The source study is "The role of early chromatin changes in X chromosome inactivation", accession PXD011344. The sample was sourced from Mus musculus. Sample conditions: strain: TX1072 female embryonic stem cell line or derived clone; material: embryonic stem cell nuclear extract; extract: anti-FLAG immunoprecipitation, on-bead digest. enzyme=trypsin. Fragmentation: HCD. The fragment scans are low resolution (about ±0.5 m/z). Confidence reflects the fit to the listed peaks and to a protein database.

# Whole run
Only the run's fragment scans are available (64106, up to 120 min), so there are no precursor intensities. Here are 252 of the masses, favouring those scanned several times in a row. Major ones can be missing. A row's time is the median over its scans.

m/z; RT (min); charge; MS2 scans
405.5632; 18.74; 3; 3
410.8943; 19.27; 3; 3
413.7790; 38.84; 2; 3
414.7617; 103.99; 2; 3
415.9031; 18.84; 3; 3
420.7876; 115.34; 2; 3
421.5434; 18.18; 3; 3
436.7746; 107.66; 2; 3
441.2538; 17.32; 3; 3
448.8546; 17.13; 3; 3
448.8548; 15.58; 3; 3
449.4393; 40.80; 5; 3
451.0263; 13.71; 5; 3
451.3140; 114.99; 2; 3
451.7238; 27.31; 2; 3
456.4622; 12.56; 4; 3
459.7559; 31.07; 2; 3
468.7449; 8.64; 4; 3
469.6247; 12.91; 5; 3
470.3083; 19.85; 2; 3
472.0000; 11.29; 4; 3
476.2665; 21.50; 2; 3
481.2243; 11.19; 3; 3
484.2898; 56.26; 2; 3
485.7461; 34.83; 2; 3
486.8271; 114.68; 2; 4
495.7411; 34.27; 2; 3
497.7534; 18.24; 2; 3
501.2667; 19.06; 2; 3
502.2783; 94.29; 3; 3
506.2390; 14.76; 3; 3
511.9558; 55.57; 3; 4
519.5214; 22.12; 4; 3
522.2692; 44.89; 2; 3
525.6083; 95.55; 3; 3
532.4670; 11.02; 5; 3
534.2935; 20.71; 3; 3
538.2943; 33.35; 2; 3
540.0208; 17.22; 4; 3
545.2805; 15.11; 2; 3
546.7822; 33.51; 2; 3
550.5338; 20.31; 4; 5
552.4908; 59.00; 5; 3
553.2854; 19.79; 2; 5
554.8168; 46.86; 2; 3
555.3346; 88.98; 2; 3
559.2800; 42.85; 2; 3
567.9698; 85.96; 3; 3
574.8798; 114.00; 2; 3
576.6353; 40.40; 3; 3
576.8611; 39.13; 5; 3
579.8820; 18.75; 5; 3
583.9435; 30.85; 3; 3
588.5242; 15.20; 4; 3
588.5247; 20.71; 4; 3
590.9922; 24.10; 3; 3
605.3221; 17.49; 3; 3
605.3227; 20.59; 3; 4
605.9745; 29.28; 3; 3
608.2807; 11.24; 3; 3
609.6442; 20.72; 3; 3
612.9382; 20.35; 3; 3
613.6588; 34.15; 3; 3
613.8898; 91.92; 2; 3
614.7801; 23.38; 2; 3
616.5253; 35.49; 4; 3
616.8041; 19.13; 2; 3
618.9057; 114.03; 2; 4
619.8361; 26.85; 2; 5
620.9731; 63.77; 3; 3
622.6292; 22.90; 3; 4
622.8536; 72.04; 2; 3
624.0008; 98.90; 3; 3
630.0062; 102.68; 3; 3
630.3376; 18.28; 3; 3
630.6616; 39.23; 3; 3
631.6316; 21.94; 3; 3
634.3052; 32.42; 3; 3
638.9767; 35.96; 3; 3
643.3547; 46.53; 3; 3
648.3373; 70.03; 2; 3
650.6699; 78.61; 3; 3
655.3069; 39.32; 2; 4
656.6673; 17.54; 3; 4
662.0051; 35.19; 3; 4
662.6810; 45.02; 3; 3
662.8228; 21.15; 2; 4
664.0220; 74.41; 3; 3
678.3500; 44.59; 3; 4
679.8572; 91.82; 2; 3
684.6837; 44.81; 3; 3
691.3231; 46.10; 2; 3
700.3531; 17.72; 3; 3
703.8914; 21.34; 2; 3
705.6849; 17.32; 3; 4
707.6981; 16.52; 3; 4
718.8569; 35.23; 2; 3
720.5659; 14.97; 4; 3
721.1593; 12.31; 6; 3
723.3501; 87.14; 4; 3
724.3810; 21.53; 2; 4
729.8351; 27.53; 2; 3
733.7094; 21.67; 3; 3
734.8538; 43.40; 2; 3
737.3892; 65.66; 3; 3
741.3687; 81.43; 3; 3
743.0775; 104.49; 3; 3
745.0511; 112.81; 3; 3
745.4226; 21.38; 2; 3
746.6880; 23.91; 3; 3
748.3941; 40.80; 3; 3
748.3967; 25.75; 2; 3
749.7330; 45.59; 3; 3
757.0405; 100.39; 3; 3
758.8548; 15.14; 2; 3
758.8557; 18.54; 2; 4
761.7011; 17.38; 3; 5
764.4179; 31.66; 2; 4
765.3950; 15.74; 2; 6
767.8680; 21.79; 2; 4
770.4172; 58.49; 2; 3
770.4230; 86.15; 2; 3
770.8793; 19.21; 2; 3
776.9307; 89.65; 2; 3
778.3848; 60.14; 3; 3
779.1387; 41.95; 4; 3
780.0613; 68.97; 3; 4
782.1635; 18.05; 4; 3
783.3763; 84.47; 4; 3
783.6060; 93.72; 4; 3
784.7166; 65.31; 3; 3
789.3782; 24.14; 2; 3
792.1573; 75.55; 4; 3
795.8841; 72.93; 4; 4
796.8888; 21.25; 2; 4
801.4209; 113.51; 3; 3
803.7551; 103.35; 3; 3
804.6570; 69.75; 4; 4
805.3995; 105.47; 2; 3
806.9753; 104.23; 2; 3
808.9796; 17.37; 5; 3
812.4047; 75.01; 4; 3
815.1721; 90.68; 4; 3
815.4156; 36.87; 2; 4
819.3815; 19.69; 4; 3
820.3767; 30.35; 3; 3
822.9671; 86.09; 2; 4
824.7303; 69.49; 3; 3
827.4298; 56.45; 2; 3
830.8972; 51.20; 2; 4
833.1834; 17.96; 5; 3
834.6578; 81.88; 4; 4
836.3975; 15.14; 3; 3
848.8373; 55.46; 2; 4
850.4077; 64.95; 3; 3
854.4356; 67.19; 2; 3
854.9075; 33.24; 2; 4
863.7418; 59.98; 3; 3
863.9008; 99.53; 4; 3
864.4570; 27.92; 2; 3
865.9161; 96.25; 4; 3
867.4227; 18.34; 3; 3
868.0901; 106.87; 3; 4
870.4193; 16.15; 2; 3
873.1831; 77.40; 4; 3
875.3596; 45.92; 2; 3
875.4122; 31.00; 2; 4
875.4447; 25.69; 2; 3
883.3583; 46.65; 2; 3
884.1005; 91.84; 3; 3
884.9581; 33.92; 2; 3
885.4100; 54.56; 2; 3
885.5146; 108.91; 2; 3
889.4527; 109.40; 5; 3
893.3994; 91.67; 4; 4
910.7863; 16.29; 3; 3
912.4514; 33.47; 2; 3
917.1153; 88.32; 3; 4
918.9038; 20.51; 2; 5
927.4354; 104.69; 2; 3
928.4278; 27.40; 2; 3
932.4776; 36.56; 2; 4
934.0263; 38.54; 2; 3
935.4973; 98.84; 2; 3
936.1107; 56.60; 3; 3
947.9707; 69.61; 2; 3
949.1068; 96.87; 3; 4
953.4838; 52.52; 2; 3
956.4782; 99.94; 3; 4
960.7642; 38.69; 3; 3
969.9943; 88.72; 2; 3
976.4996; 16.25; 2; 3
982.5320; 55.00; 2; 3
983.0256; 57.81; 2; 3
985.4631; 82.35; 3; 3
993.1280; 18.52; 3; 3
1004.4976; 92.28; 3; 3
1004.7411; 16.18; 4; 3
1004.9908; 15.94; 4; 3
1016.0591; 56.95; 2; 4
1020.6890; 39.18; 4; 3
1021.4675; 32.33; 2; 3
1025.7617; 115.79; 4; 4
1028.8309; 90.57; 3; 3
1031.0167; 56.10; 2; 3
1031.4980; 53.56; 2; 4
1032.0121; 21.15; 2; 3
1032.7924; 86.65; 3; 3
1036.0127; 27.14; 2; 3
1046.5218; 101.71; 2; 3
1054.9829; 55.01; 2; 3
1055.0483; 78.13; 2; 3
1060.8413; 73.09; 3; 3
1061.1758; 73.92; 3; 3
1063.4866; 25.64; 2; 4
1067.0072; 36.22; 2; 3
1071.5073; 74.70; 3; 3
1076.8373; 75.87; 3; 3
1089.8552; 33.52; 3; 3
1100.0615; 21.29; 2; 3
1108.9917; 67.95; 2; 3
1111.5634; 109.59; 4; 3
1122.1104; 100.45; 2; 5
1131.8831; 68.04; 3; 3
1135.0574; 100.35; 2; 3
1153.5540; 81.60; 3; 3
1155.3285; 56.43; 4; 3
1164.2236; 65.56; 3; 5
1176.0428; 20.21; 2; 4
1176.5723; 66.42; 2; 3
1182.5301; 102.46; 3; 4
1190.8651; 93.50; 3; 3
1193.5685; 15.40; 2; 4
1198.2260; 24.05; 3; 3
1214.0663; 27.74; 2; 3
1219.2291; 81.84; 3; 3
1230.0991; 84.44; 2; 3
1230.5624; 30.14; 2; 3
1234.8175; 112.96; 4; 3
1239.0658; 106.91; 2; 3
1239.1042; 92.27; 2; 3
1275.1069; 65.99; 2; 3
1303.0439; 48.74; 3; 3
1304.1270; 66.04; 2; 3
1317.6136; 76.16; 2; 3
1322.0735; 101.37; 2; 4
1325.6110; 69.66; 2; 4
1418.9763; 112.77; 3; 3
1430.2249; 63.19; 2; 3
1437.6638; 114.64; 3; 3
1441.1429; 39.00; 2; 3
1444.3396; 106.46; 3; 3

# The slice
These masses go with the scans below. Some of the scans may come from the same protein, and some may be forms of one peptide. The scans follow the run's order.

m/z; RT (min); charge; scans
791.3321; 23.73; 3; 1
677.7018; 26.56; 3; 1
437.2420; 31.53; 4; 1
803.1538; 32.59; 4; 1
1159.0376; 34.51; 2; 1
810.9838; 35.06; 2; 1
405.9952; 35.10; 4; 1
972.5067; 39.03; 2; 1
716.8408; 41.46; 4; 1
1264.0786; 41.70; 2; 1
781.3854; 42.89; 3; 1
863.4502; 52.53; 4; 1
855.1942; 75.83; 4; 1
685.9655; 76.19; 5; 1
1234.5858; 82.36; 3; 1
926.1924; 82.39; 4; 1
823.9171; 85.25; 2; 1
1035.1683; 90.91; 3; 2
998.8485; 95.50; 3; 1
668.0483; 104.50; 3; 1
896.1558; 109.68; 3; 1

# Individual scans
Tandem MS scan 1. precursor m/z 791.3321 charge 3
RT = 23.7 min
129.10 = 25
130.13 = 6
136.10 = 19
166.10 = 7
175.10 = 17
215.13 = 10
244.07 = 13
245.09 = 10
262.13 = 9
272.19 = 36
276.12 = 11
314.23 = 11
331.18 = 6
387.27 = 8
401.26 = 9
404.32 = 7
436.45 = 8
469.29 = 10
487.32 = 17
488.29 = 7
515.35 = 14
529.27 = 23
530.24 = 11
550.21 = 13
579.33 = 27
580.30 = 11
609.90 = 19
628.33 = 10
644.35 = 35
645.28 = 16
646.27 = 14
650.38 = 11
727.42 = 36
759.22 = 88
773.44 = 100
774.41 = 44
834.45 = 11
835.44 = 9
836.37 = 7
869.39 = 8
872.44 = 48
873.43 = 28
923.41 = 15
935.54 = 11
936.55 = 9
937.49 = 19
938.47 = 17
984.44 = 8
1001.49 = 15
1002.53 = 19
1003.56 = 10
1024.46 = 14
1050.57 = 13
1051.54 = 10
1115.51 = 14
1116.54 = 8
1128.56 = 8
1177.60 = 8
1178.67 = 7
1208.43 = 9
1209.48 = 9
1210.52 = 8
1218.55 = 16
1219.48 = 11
Candidate: YEKEFGDGSDENEVEDQEPR (high)
From: DnaJ homolog subfamily C member 21 (Dnajc21, E9Q8D0)
Peaks accounted for:
773.44  y6
872.44  y7
774.41  y6 13C
272.19  y2
644.35  y5
873.43  y7 13C
529.27  y4
136.10  Imm-Y
175.10  y1
645.28  y5 13C
1001.49  y8
1115.51  y9
550.21  b4
276.12  b4^2+ or b2-NH3
401.26  y3
984.44  y8-NH3
1116.54  y9 13C
387.27  y6^2+
869.39  b7
1128.56  b10
404.32  b3-NH3

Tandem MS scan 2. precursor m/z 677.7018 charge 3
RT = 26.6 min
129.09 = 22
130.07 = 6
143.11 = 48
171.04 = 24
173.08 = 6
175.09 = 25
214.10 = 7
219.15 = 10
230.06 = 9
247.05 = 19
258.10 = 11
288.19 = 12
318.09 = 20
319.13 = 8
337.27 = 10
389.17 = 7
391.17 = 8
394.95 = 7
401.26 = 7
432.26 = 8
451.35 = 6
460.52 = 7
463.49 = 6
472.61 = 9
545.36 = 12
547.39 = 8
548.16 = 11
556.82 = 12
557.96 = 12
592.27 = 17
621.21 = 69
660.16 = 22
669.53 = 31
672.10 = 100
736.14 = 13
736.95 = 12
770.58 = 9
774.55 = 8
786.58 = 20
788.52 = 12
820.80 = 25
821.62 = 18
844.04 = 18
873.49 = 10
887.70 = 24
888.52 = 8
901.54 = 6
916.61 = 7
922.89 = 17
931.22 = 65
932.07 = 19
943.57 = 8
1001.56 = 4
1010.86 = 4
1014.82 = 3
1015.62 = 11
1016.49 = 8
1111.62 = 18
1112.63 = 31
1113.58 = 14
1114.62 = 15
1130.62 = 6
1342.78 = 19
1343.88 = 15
Candidate: GLSSDTKPMVNLDKLKER (high)
From: SAP domain-containing ribonucleoprotein (Sarnp, Q9D1J3)
Peaks accounted for:
621.21  y16^3+
931.22  y16^2+
143.11  a2
175.09  y1
171.04  b2
887.70  y15^2+
786.58  y13^2+
1342.78  y11
844.04  y14^2+
592.27  y15^3+
1343.88  y11 13C
1114.62  y9
736.14  y12^2+
545.36  y4
788.52  y6
556.82  b11-H2O^2+
1015.62  y8
258.10  b3
337.27  y5^2+
230.06  a3
432.26  y3
394.95  y6^2+
173.08  b4^2+
451.35  y7^2+
1130.62  b11
901.54  y7

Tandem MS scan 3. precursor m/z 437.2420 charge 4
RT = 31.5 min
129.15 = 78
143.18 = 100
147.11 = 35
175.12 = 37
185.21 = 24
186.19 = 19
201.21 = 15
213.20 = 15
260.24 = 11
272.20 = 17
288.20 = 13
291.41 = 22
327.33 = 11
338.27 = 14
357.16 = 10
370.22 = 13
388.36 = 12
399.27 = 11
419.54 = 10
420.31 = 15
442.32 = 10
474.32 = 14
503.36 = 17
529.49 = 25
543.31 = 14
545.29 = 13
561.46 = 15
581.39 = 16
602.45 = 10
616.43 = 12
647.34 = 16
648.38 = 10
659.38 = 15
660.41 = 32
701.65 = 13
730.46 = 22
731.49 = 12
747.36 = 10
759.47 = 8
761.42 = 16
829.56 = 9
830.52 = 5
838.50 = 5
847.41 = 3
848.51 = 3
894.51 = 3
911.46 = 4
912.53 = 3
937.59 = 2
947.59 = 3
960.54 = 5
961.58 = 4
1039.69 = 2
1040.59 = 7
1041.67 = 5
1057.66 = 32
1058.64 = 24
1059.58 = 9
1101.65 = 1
Against scan 2, the neutral mass is about 285.14 Da lighter. Moved by the same mass: scan 2's y3 to 147.11 (y1 here), y4 to 260.24 (y2 here), y6 to 503.36 (y4 here), y7 to 616.43 (y5 here), y8 to 730.46 (y6 here).
Candidate: GLSSDTKPMVNLDKLK (high)
From: SAP domain-containing ribonucleoprotein (Sarnp, Q9D1J3)
Peaks accounted for:
143.18  a2
129.15  y1-H2O
147.11  y1
1057.66  y9
529.49  y9^2+
1058.64  y9 13C
730.46  y6
503.36  y4
543.31  b6-H2O
701.65  y12^2+
388.36  y3
616.43  y5
731.49  y6 13C
260.24  y2
442.32  b5-H2O
829.56  y7
1040.59  y9-NH3
830.52  y7 13C
1041.67  y9-NH3 13C
960.54  y8
961.58  y8 13C
1039.69  y9-H2O

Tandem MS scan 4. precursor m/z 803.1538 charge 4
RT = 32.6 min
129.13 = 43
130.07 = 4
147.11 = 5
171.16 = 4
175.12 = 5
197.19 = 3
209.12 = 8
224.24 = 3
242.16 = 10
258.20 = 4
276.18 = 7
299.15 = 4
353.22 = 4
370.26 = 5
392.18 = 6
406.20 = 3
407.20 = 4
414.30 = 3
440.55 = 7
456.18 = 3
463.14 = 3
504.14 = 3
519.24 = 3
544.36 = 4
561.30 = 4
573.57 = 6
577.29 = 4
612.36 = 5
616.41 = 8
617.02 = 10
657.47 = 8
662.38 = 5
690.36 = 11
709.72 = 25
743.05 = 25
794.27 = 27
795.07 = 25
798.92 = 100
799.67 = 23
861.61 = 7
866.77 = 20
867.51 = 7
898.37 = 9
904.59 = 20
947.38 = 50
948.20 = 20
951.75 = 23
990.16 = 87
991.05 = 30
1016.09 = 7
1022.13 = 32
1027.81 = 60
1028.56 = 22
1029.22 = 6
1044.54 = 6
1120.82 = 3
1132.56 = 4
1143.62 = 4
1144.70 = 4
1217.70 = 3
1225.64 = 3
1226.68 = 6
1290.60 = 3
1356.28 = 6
Candidate: AGEVRPN(deam)GEGADPGGGRSYGGFRPLPSALPNR (very low) or AGEVRPNGEGADPGGGRSYGGFRPLPSALPNR at M+1 (very low)
A deamidated peptide is hard to tell from a heavier isotope of the unmodified one.
From: Zinc finger protein 219 (Znf219, Q6IQX8), if the peptide is right
Peaks accounted for under the best match:
798.92  parent-H2O^4+
129.13  b2
951.75  y18^2+
904.59  b28^3+
657.47  y6
867.51  y8
1356.28  b28^2+
175.12  y1
258.20  b3
1120.82  y10
1290.60  b14-H2O
456.18  b9^2+

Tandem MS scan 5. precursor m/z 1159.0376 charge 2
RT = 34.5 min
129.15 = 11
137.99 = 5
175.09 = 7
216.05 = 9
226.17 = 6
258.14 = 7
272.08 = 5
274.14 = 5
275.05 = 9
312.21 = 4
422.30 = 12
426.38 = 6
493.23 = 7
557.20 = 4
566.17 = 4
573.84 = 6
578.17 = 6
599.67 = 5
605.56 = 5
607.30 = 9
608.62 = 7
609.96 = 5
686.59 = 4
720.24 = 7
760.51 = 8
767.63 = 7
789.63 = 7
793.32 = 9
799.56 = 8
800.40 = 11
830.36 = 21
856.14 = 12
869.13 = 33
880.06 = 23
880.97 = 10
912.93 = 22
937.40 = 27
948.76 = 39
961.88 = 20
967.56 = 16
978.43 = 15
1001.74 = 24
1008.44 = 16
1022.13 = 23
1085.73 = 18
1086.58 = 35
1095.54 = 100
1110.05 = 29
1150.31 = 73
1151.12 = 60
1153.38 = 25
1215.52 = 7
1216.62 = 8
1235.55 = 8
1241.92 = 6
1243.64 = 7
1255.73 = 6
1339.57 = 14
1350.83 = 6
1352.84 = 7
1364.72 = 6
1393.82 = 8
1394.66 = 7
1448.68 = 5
Candidate: LSDQDRDHGLSDEELNAFQK (high)
From: Mitochondrial Rho GTPase 2 (Rhot2, Q8JZN7)
Peaks accounted for:
1150.31  parent-H2O^2+
948.76  b17^2+
937.40  y16^2+
1001.74  y17^2+
1022.13  b18^2+
880.06  y15^2+
912.93  b16^2+
830.36  b7
967.56  b8
978.43  y8
1339.57  b12
856.14  b15^2+
422.30  y3
129.15  y1-H2O
275.05  y2
607.30  y5
799.56  b14^2+
493.23  y4
258.14  y2-NH3
720.24  y6
1350.83  y12
426.38  b4-H2O

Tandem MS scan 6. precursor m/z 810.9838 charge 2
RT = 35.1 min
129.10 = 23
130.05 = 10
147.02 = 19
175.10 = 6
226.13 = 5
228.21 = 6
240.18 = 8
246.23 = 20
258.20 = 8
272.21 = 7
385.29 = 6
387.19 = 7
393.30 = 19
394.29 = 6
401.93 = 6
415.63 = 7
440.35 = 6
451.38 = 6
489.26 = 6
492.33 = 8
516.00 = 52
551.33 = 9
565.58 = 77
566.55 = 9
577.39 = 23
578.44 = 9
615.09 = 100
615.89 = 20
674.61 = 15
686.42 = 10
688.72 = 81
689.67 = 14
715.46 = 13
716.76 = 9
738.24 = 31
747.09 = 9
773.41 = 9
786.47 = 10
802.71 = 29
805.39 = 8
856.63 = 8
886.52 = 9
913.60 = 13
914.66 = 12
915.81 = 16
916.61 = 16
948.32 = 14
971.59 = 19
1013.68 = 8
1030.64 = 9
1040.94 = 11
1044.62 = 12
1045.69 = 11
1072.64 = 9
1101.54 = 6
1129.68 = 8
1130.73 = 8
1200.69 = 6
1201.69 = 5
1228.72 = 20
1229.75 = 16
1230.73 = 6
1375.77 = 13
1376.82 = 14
Candidate: ARLVHPGVAEVVFVK (high)
From: Polymerase delta-interacting protein 3 (Poldip3, Q8BG81)
Peaks accounted for:
615.09  b12^2+
688.72  b13^2+ or y13-H2O^2+
565.58  b11^2+
516.00  b10^2+
738.24  b14^2+
129.10  y1-H2O
577.39  b5
1228.72  b12
246.23  y2
147.02  y1
393.30  y3
1229.75  b12 13C
1376.82  y13-NH3
1375.77  b13
1044.62  y10
773.41  y7-H2O
1030.64  b10
578.44  b5 13C
1129.68  b11
1013.68  b10-NH3
492.33  y4
387.19  y7-H2O^2+
451.38  b9^2+
394.29  y3 13C
1200.69  a12
440.35  b4

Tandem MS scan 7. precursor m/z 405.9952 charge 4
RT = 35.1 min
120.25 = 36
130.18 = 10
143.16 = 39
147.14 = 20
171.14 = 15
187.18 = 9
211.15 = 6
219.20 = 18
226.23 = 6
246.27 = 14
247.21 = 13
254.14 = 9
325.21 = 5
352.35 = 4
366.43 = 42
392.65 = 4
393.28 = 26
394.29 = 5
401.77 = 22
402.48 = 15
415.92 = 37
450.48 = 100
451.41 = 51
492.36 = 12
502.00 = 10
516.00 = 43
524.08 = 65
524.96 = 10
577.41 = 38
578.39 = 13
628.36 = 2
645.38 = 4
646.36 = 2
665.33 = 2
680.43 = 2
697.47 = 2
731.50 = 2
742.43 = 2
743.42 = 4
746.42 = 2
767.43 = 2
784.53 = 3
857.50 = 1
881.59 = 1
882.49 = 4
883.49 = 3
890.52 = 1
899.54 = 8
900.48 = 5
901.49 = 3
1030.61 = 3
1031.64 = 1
Same neutral mass as scan 6, at another charge and at about the same time. The peaks in common include scan 6's b5, b10, b10^2+, y1, y2, y3 and y4.
Candidate: ARLVHPGVAEVVFVK (high)
From: Polymerase delta-interacting protein 3 (Poldip3, Q8BG81)
Peaks accounted for:
516.00  b10^2+
366.43  b7^2+
577.41  b5
415.92  b8^2+
120.25  Imm-F
393.28  y3
401.77  parent-H2O^4+
147.14  y1
171.14  b3^2+
246.27  y2
578.39  b5 13C
492.36  y4
130.18  y1-NH3
211.15  b2-NH3
394.29  y3 13C
1030.61  b10
731.50  b7
1031.64  b10 13C
890.52  y8

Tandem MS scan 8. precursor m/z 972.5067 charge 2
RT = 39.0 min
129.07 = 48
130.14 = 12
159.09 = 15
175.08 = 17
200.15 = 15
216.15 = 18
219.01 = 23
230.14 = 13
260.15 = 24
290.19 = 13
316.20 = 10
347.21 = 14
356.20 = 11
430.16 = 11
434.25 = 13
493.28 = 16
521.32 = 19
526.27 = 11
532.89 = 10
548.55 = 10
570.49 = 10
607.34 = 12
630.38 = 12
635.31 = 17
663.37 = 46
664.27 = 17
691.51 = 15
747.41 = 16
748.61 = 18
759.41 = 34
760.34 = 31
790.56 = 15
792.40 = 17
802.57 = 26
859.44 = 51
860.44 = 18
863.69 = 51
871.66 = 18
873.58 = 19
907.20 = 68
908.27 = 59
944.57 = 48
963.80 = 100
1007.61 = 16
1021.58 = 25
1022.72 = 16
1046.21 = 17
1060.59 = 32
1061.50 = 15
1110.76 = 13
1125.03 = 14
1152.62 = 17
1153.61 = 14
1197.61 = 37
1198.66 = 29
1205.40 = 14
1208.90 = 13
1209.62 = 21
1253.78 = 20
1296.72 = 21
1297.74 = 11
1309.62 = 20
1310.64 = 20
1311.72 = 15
Candidate: FAATGSLVHHMTGLSSSKL (high)
From: Polymerase delta-interacting protein 3 (Poldip3, Q8BG81)
Peaks accounted for:
963.80  parent-H2O^2+
907.20  b18^2+
863.69  y17^2+
1197.61  y11
1060.59  y10
1198.66  y11 13C
1021.58  b10
260.15  y2
219.01  b2
1296.72  y12
521.32  y5
792.40  y8
1152.62  b11
1022.72  b10 13C
747.41  b8
1061.50  y10 13C
691.51  y7
1153.61  b11 13C
347.21  y3
290.19  b3
434.25  y4
630.38  b7-H2O
1297.74  y12 13C
430.16  b5-H2O

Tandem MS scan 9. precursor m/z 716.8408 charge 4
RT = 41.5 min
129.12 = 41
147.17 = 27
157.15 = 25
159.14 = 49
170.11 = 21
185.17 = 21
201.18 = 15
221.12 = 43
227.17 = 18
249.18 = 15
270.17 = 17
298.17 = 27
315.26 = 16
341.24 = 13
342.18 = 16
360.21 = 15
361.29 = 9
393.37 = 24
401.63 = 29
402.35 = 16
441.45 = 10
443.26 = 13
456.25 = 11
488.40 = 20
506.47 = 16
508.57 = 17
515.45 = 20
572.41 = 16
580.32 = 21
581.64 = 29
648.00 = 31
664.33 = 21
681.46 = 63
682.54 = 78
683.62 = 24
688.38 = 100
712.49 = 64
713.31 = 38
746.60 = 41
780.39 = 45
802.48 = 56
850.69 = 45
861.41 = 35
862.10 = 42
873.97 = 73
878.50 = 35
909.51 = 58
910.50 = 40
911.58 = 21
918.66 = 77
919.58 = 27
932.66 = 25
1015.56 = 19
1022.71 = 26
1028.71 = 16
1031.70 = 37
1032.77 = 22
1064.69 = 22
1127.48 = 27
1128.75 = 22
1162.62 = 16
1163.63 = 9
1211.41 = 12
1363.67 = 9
Candidate: WKKPFDPENTEEAEFHVDESTTVK at M+1 (medium) or WKKPFDPEN(deam)TEEAEFHVDESTTVK (very low)
A deamidated peptide is hard to tell from a heavier isotope of the unmodified one.
From: Alpha-1-antitrypsin 1-3 (Serpina1c, Q00896) (or a close relative)
Peaks accounted for under the best match:
688.38  y18^3+
918.66  y16^2+
712.49  parent-H2O^4+
802.48  b6
159.14  Imm-W
850.69  y22^3+
746.60  y13^2+
129.12  y1-H2O
1031.70  y18^2+
878.50  y8
861.41  y15^2+
401.63  b6^2+
298.17  b2-NH3
147.17  y1
1022.71  y18-H2O^2+
664.33  y6
1015.56  y9
508.57  y9^2+
315.26  b2
1162.62  y10 or y20^2+
1028.71  b8
443.26  b3
1211.41  y21^2+

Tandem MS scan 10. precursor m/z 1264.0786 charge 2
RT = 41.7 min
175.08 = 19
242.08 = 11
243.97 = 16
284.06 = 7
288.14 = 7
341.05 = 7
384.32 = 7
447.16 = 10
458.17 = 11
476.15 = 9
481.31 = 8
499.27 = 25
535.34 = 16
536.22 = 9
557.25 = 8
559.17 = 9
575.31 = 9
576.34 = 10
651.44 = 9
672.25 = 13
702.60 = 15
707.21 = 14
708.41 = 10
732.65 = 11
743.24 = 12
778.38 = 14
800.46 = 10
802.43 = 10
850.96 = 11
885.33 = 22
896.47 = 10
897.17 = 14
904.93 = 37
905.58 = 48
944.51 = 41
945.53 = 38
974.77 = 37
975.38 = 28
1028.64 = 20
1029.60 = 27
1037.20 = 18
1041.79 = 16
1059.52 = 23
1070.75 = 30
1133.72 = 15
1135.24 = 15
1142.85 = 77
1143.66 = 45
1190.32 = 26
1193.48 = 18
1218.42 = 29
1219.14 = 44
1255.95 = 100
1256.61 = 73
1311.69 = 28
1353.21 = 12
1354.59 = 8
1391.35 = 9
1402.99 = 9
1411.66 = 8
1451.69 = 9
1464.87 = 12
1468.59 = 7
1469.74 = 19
Candidate: ENPYANAGKNPDEVSYAGDNFVR (high)
From: Pre-mRNA-splicing factor SLU7 (Slu7, Q8BHJ9)
Peaks accounted for:
1255.95  parent-NH3^2+
1142.85  y21^2+
1256.61  y11
1059.52  b10
1028.64  y9
175.08  y1
243.97  b2
535.34  y4
707.21  y6
778.38  y7
672.25  b6-NH3
743.24  b7-NH3
800.46  b8-NH3
575.31  b5
1451.69  y13-NH3
476.15  a4
557.25  b5-H2O
1354.59  y12-NH3
1468.59  y13
341.05  b3

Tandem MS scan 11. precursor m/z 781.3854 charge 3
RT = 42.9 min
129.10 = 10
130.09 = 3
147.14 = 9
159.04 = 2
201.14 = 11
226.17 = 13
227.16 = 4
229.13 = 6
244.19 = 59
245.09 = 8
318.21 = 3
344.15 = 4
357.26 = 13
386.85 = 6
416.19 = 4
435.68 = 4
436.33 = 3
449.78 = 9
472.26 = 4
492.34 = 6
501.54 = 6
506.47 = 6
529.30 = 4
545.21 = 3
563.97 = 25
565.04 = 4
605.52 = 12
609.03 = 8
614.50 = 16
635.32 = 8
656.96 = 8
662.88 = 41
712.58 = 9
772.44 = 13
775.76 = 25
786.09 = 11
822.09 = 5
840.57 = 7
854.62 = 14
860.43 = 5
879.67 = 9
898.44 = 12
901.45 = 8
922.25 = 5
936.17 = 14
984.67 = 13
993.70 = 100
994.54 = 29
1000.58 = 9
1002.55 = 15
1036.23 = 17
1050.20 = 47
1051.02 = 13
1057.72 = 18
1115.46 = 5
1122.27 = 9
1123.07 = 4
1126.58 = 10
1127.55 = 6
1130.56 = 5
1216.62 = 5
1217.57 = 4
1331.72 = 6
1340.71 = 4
Candidate: VEDFNRHLDTLTEHYDIPK (high)
From: Protein FAM32A (Fam32a, Q9CR80)
Peaks accounted for:
993.70  b16^2+
244.19  y2
1050.20  b17^2+
662.88  b16^3+
563.97  b9^2+
775.76  parent-H2O^3+
1057.72  y17^2+
614.50  b10^2+
1002.55  y8
936.17  b15^2+
854.62  b14^2+
984.67  b16-H2O^2+
226.17  y2-H2O
772.44  y6
357.26  y3
605.52  b10-H2O^2+
898.44  b7
201.14  a2
786.09  b13^2+
129.10  y1-H2O
1126.58  b9
147.14  y1
1122.27  y18^2+
449.78  b7^2+
712.58  b12-H2O^2+
609.03  y10^2+
635.32  y5
901.45  y7
386.85  y6^2+
229.13  b2
506.47  b8^2+
1127.55  b9 13C
1331.72  y11
1115.46  y9
1216.62  y10
860.43  y14-H2O^2+
344.15  b3
472.26  y4
1340.71  b11
1217.57  y10 13C
318.21  y5^2+

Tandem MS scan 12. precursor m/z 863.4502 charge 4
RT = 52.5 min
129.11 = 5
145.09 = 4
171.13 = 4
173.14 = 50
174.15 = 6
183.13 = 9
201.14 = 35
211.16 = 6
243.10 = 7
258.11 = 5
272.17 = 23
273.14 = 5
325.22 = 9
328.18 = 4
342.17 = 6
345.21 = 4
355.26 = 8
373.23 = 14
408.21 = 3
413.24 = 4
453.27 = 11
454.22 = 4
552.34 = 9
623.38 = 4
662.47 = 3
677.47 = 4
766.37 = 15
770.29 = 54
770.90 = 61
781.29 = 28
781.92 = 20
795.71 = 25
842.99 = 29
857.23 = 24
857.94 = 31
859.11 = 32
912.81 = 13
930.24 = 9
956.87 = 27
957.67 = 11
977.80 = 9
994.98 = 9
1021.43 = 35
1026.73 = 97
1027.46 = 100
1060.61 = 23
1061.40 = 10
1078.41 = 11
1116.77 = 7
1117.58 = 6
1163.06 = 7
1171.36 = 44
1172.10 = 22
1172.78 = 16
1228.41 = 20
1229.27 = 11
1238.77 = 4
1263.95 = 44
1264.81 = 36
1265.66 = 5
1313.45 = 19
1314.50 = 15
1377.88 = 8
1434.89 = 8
Candidate: TVATPLNQVANPNSAIFGGARPREEVVQKEQE at M+1 (very low) or TVATPLNQVANPNSAIFGGARPREEVVQ(deam)KEQE (very low)
From: Eukaryotic translation initiation factor 4H (Eif4h, Q9WUK2), if the peptide is right
Peaks accounted for under the best match:
1026.73  y28^3+
173.14  a2
1263.95  y23^2+
1171.36  y21^2+
201.14  b2
842.99  y23^3+
781.29  y21^3+
956.87  y26^3+
272.17  b3
1060.61  y29^3+
1228.41  y22^2+
1313.45  y24^2+
373.23  b4
183.13  b2-H2O
930.24  y16^2+
355.26  b4-H2O
258.11  y2-H2O
413.24  b8^2+
345.21  a4

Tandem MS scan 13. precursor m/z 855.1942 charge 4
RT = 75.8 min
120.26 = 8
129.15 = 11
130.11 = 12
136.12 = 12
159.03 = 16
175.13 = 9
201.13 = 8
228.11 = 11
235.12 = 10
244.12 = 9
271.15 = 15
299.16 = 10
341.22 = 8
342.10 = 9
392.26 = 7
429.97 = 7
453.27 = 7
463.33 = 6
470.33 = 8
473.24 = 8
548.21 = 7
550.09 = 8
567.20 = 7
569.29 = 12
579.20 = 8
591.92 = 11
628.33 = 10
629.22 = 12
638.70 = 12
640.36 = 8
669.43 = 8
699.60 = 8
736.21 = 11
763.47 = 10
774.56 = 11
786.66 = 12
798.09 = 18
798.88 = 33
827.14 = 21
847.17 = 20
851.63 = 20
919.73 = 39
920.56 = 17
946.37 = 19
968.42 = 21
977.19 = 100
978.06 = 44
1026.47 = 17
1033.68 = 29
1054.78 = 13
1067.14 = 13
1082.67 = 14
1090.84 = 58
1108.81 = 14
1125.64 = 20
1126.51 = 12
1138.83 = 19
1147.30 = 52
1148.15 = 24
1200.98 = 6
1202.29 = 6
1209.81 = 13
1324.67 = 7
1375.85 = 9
Candidate: AAQAGVAVGDWVLNIDGENAGSLTHIEAQNKIR (high)
From: PDZ and LIM domain protein 7 (Pdlim7, Q3TJD7)
Peaks accounted for:
977.19  y18^2+
1090.84  y20^2+
1147.30  y21^2+
919.73  y17^2+
1033.68  y19^2+
1125.64  b12
1026.47  b11
159.03  Imm-W
271.15  b3
1108.81  y9
1209.81  y10
569.29  b7
1126.51  b12 13C
175.13  y1
1375.85  y25^2+
342.10  b4
640.36  y5-H2O or a8
470.33  a6
1324.67  a14
429.97  y7^2+

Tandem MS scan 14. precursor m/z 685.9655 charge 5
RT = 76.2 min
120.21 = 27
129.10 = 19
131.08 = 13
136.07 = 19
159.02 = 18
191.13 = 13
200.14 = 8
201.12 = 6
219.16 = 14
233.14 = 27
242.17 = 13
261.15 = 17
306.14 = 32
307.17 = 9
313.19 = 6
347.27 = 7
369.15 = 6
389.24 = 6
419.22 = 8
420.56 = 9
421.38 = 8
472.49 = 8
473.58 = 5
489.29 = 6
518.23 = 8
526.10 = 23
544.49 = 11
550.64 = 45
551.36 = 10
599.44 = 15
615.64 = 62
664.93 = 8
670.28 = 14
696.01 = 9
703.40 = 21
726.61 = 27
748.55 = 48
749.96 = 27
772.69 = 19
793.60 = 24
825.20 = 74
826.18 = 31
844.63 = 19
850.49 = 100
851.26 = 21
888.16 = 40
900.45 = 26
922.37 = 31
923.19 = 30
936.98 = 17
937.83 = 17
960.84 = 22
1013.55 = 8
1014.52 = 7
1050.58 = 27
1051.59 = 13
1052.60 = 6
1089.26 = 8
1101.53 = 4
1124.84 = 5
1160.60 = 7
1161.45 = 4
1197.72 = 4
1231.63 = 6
Candidate: SAFLQAFLGNSLGEARDPPEKFPLHTINTVR (high)
From: Mitochondrial Rho GTPase 2 (Rhot2, Q8JZN7)
Peaks accounted for:
850.49  y23^3+ or a8
825.20  b23^3+ or y14^2+
888.16  y24^3+
306.14  b3
726.61  y19^3+
1050.58  y9
120.21  Imm-F
526.10  y9^2+
960.84  y16^2+ or y26^3+
703.40  y6
159.02  b2
936.98  y25^3+
599.44  y10^2+
1051.59  y9 13C
131.08  a2
419.22  b4
1089.26  y19^2+
1231.63  b12-H2O
489.29  y4
1197.72  y10

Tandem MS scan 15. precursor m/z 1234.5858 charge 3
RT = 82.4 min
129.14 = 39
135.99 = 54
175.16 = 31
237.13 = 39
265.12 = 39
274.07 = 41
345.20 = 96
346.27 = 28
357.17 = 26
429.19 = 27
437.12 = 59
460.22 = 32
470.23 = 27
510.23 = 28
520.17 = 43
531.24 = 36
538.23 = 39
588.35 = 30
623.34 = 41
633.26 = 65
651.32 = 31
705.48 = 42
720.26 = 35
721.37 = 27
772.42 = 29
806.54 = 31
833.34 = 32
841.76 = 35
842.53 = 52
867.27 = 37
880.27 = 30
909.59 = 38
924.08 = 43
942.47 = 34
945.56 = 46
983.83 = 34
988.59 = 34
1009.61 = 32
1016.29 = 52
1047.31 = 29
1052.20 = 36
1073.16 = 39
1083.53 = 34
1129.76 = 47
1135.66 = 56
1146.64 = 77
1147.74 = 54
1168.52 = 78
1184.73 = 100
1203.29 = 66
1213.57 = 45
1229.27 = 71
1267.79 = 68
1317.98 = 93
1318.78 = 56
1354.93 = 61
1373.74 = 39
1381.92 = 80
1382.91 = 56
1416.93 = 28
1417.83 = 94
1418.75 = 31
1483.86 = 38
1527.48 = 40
Candidate: YTGDTISMAQTQLFAWEAYDKGSEVHLQADPTK (high)
From: Pre-mRNA-splicing factor SLU7 (Slu7, Q8BHJ9)
Peaks accounted for:
345.20  y3
1317.98  y23^2+
1381.92  y24^2+
1203.29  y21^2+
437.12  b4
135.99  Imm-Y
237.13  a2
265.12  b2
538.23  b5
129.14  y1-H2O
1073.16  y19^2+
909.59  y8
531.24  y5
460.22  y4
651.32  b6
880.27  y16^2+
772.42  y7
510.23  a5
1416.93  y25^2+

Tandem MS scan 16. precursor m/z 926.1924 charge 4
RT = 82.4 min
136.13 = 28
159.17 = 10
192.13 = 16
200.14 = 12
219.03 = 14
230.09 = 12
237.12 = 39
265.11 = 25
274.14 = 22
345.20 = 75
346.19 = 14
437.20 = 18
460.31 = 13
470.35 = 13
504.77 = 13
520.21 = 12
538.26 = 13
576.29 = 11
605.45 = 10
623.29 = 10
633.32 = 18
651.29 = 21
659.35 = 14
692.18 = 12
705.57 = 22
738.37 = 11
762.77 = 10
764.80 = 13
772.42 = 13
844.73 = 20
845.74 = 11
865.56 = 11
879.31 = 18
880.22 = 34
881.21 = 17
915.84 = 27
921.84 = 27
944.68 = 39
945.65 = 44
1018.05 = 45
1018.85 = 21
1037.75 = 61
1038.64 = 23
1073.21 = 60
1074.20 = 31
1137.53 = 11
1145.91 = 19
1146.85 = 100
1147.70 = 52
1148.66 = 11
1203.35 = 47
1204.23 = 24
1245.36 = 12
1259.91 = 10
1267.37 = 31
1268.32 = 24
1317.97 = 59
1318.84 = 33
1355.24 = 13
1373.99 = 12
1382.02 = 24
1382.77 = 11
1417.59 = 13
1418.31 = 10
The same neutral mass as scan 15, in a different charge state and at about the same time. The peaks in common include scan 15's y3, y4, y7, y16^2+, y19^2+, y21^2+, y23^2+ and y24^2+.
Candidate: YTGDTISMAQTQLFAWEAYDKGSEVHLQADPTK (high)
From: Pre-mRNA-splicing factor SLU7 (Slu7, Q8BHJ9)
Peaks accounted for:
345.20  y3
1037.75  y18^2+
1073.21  y19^2+
1317.97  y23^2+
1203.35  y21^2+
1018.05  y27^3+
944.68  y17^2+
237.12  a2
880.22  y16^2+
1267.37  y22^2+
136.13  Imm-Y
265.11  b2
1382.02  y24^2+
705.57  y13^2+
651.29  b6
437.20  b4
633.32  b6-H2O
659.35  y6
772.42  y7
504.77  y9^2+
460.31  y4
764.80  y20^3+
1417.59  y25^2+
538.26  b5
520.21  b5-H2O
692.18  y18^3+
230.09  y2-H2O
738.37  b7
1137.53  y10
159.17  Imm-W
623.29  a6

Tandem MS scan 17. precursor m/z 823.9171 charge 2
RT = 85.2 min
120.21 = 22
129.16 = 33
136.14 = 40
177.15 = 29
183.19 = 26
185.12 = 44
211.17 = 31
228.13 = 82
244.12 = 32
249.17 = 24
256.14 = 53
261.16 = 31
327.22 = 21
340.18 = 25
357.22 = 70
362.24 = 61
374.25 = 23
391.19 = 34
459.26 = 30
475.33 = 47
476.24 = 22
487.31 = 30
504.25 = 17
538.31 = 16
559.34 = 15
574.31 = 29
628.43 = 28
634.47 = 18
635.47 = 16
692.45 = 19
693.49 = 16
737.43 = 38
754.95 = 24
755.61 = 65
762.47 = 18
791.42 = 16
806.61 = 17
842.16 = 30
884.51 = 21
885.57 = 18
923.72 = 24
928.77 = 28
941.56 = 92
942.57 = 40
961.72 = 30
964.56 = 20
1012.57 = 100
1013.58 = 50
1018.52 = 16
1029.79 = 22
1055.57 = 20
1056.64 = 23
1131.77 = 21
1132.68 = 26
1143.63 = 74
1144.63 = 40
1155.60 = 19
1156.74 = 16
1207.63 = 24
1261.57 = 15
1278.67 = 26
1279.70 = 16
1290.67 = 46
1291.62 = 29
Candidate: LNEFMAGFYVITNK (high)
From: Structural maintenance of chromosomes protein 4 (Smc4, Q8CG47)
Peaks accounted for:
1012.57  y9
941.56  y8
228.13  b2
1143.63  y10
357.22  b3
362.24  y3
1013.58  y9 13C
475.33  y4
1290.67  y11
1144.63  y10 13C
942.57  y8 13C
136.14  Imm-Y
737.43  y6
129.16  y1-H2O
211.17  b2-NH3
261.16  y2
487.31  b4-NH3
1291.62  y11 13C
574.31  y5
340.18  b3-NH3
120.21  Imm-F
884.51  y7
1055.57  b9-H2O
1155.60  b10-NH3
504.25  b4
1156.74  b10-NH3 13C

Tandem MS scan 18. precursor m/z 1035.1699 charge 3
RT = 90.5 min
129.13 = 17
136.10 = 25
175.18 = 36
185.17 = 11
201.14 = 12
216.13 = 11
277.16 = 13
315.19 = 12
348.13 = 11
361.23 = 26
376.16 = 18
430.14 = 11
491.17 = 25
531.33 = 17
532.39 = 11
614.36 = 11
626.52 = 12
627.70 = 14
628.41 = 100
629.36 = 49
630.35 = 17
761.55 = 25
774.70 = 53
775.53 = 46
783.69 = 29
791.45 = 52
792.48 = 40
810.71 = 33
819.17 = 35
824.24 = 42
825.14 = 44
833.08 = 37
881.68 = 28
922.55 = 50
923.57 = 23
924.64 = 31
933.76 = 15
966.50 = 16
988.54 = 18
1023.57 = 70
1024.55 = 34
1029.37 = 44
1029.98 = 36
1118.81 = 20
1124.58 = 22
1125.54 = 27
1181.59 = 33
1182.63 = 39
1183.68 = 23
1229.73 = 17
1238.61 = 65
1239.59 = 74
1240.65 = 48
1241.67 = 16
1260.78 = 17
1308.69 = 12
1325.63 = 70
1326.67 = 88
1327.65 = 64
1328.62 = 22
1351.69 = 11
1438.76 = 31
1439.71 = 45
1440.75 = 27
Candidate: no peptide assigned

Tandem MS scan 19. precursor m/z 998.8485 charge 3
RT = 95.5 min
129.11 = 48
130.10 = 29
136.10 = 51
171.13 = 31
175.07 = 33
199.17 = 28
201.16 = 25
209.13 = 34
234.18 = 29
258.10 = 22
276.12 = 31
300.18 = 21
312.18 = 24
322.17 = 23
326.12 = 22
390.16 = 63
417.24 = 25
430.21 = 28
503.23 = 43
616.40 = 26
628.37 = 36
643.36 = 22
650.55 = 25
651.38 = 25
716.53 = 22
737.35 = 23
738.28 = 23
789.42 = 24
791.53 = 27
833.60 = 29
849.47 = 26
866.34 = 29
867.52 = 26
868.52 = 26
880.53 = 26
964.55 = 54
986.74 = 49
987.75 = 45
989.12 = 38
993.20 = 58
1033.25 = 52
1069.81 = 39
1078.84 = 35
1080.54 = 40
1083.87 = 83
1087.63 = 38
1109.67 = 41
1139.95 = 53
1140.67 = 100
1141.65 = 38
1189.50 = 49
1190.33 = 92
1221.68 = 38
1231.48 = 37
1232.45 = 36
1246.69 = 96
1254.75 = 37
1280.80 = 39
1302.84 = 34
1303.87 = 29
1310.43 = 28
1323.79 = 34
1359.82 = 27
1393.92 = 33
Candidate: NFQLLVITHDEDFVELLGRSEYVEK at M+1 (fairly high)
From: DNA repair protein RAD50 (Rad50, P70388)
Peaks accounted for:
1083.87  y18^2+
390.16  b3
964.55  y16^2+
1139.95  y19^2+
1033.25  y17^2+
136.10  Imm-Y
1189.50  y20^2+
129.11  y1-H2O
503.23  b4
1080.54  y9
1302.84  y22^2+
276.12  y2
833.60  y14-H2O^2+
234.18  a2
1310.43  b22^2+
1359.82  b23^2+
616.40  b5
737.35  y6-NH3
258.10  y2-H2O
643.36  y16^3+

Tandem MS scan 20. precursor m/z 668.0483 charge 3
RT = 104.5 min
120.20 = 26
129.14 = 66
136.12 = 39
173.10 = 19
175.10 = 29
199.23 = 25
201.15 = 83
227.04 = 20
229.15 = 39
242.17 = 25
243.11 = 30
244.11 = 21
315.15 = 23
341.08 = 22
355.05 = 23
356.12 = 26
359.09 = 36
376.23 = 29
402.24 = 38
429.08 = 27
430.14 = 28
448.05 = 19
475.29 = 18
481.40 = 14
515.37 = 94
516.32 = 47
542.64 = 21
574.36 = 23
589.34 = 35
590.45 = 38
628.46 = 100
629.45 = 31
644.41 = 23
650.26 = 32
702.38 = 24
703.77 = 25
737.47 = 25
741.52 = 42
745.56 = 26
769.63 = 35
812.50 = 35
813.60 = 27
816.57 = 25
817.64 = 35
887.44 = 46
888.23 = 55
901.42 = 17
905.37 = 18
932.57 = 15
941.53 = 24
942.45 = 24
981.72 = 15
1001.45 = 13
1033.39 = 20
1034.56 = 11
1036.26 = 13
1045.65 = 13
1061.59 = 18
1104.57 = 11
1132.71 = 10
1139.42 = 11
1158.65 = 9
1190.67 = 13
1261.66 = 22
Candidate: DIFVLKDTEEALLINLR (high)
From: Rapamycin-insensitive companion of mTOR (Rictor, Q6QI06)
Peaks accounted for:
628.46  y5
515.37  y4
201.15  a2
887.44  y15^2+
741.52  y6
229.15  b2
402.24  y3
359.09  b6^2+
812.50  y7
629.45  y5 13C
175.10  y1
376.23  b3
120.20  Imm-F
941.53  y8
1261.66  b11
1061.59  b9
475.29  b4
932.57  b8
1190.67  b10

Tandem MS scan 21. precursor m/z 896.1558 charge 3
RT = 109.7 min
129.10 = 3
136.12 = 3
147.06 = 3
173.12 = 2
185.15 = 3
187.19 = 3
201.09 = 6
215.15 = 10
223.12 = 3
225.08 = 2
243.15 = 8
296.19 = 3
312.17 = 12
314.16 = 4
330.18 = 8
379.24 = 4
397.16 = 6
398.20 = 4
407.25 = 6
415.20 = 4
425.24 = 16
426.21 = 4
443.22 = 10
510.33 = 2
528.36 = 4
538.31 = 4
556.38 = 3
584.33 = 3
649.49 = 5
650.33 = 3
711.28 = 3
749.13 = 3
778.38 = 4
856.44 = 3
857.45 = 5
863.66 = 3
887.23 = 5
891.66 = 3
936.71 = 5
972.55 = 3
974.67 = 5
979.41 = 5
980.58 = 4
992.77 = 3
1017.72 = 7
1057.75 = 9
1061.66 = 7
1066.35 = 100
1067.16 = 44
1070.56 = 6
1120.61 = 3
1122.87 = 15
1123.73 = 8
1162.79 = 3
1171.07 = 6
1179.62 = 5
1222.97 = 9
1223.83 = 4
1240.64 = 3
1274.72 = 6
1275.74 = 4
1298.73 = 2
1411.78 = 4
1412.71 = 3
Candidate: ELSLLPSSSTFLHNVGLLENQFIK (high)
From: Ubiquitin carboxyl-terminal hydrolase 26 (Usp26, Q99MX1)
Peaks accounted for:
1066.35  y19^2+
425.24  b4-H2O
1122.87  y20^2+
312.17  b3-H2O
215.15  a2
443.22  b4
1222.97  y22^2+
1057.75  y19-NH3^2+
243.15  b2
330.18  b3
1017.72  y18^2+
1061.66  y9
1274.72  y11
407.25  y3
887.23  y15^2+
649.49  y5
1411.78  y12
528.36  a5
778.38  y6
538.31  b5-H2O
426.21  b4-H2O 13C
556.38  b5
129.10  y1-H2O
147.06  y1
225.08  b2-H2O

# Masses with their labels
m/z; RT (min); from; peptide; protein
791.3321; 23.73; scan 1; YEKEFGDGSDENEVEDQEPR; Dnajc21
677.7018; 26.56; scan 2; GLSSDTKPMVNLDKLKER; Sarnp
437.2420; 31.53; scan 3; GLSSDTKPMVNLDKLK; Sarnp
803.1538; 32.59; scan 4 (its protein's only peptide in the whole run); AGEVRPN(deam)GEGADPGGGRSYGGFRPLPSALPNR (only a guess); Znf219, if the peptide is right (rests on one peptide)
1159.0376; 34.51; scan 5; LSDQDRDHGLSDEELNAFQK; Rhot2
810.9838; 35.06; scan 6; ARLVHPGVAEVVFVK; Poldip3
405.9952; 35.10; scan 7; ARLVHPGVAEVVFVK; Poldip3
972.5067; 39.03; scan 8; FAATGSLVHHMTGLSSSKL; Poldip3
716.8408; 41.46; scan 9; WKKPFDPENTEEAEFHVDESTTVK at M+1 (uncertain); Serpina1c (or a close relative)
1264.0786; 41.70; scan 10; ENPYANAGKNPDEVSYAGDNFVR; Slu7
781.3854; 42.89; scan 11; VEDFNRHLDTLTEHYDIPK; Fam32a
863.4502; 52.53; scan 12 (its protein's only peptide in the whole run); TVATPLNQVANPNSAIFGGARPREEVVQKEQE at M+1 (only a guess); Eif4h, if the peptide is right (rests on one peptide)
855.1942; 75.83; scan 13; AAQAGVAVGDWVLNIDGENAGSLTHIEAQNKIR; Pdlim7
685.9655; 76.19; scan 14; SAFLQAFLGNSLGEARDPPEKFPLHTINTVR; Rhot2
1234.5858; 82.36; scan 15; YTGDTISMAQTQLFAWEAYDKGSEVHLQADPTK; Slu7
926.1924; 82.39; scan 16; YTGDTISMAQTQLFAWEAYDKGSEVHLQADPTK; Slu7
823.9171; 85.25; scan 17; LNEFMAGFYVITNK; Smc4
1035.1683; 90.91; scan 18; no label; -
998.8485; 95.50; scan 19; NFQLLVITHDEDFVELLGRSEYVEK at M+1; Rad50
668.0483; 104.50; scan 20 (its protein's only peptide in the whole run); DIFVLKDTEEALLINLR; Rictor (rests on one peptide)
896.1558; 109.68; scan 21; ELSLLPSSSTFLHNVGLLENQFIK; Usp26

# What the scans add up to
- Scans 2 and 3: 2 peptides of SAP domain-containing ribonucleoprotein (Sarnp, Q9D1J3). These scans cover residues 136-153 of its 210 residues.
- Scans 5 and 14: 2 peptides of Mitochondrial Rho GTPase 2 (Rhot2, Q8JZN7). These scans cover residues 195-214 and 431-461 of its 620 residues.
- Scans 6, 7 and 8: 2 peptides of Polymerase delta-interacting protein 3 (Poldip3, Q8BG81). These scans cover residues 201-219 and 309-323 of its 420 residues.
- Scans 10, 15 and 16: 2 peptides of Pre-mRNA-splicing factor SLU7 (Slu7, Q8BHJ9). These scans cover residues 294-349 of its 585 residues.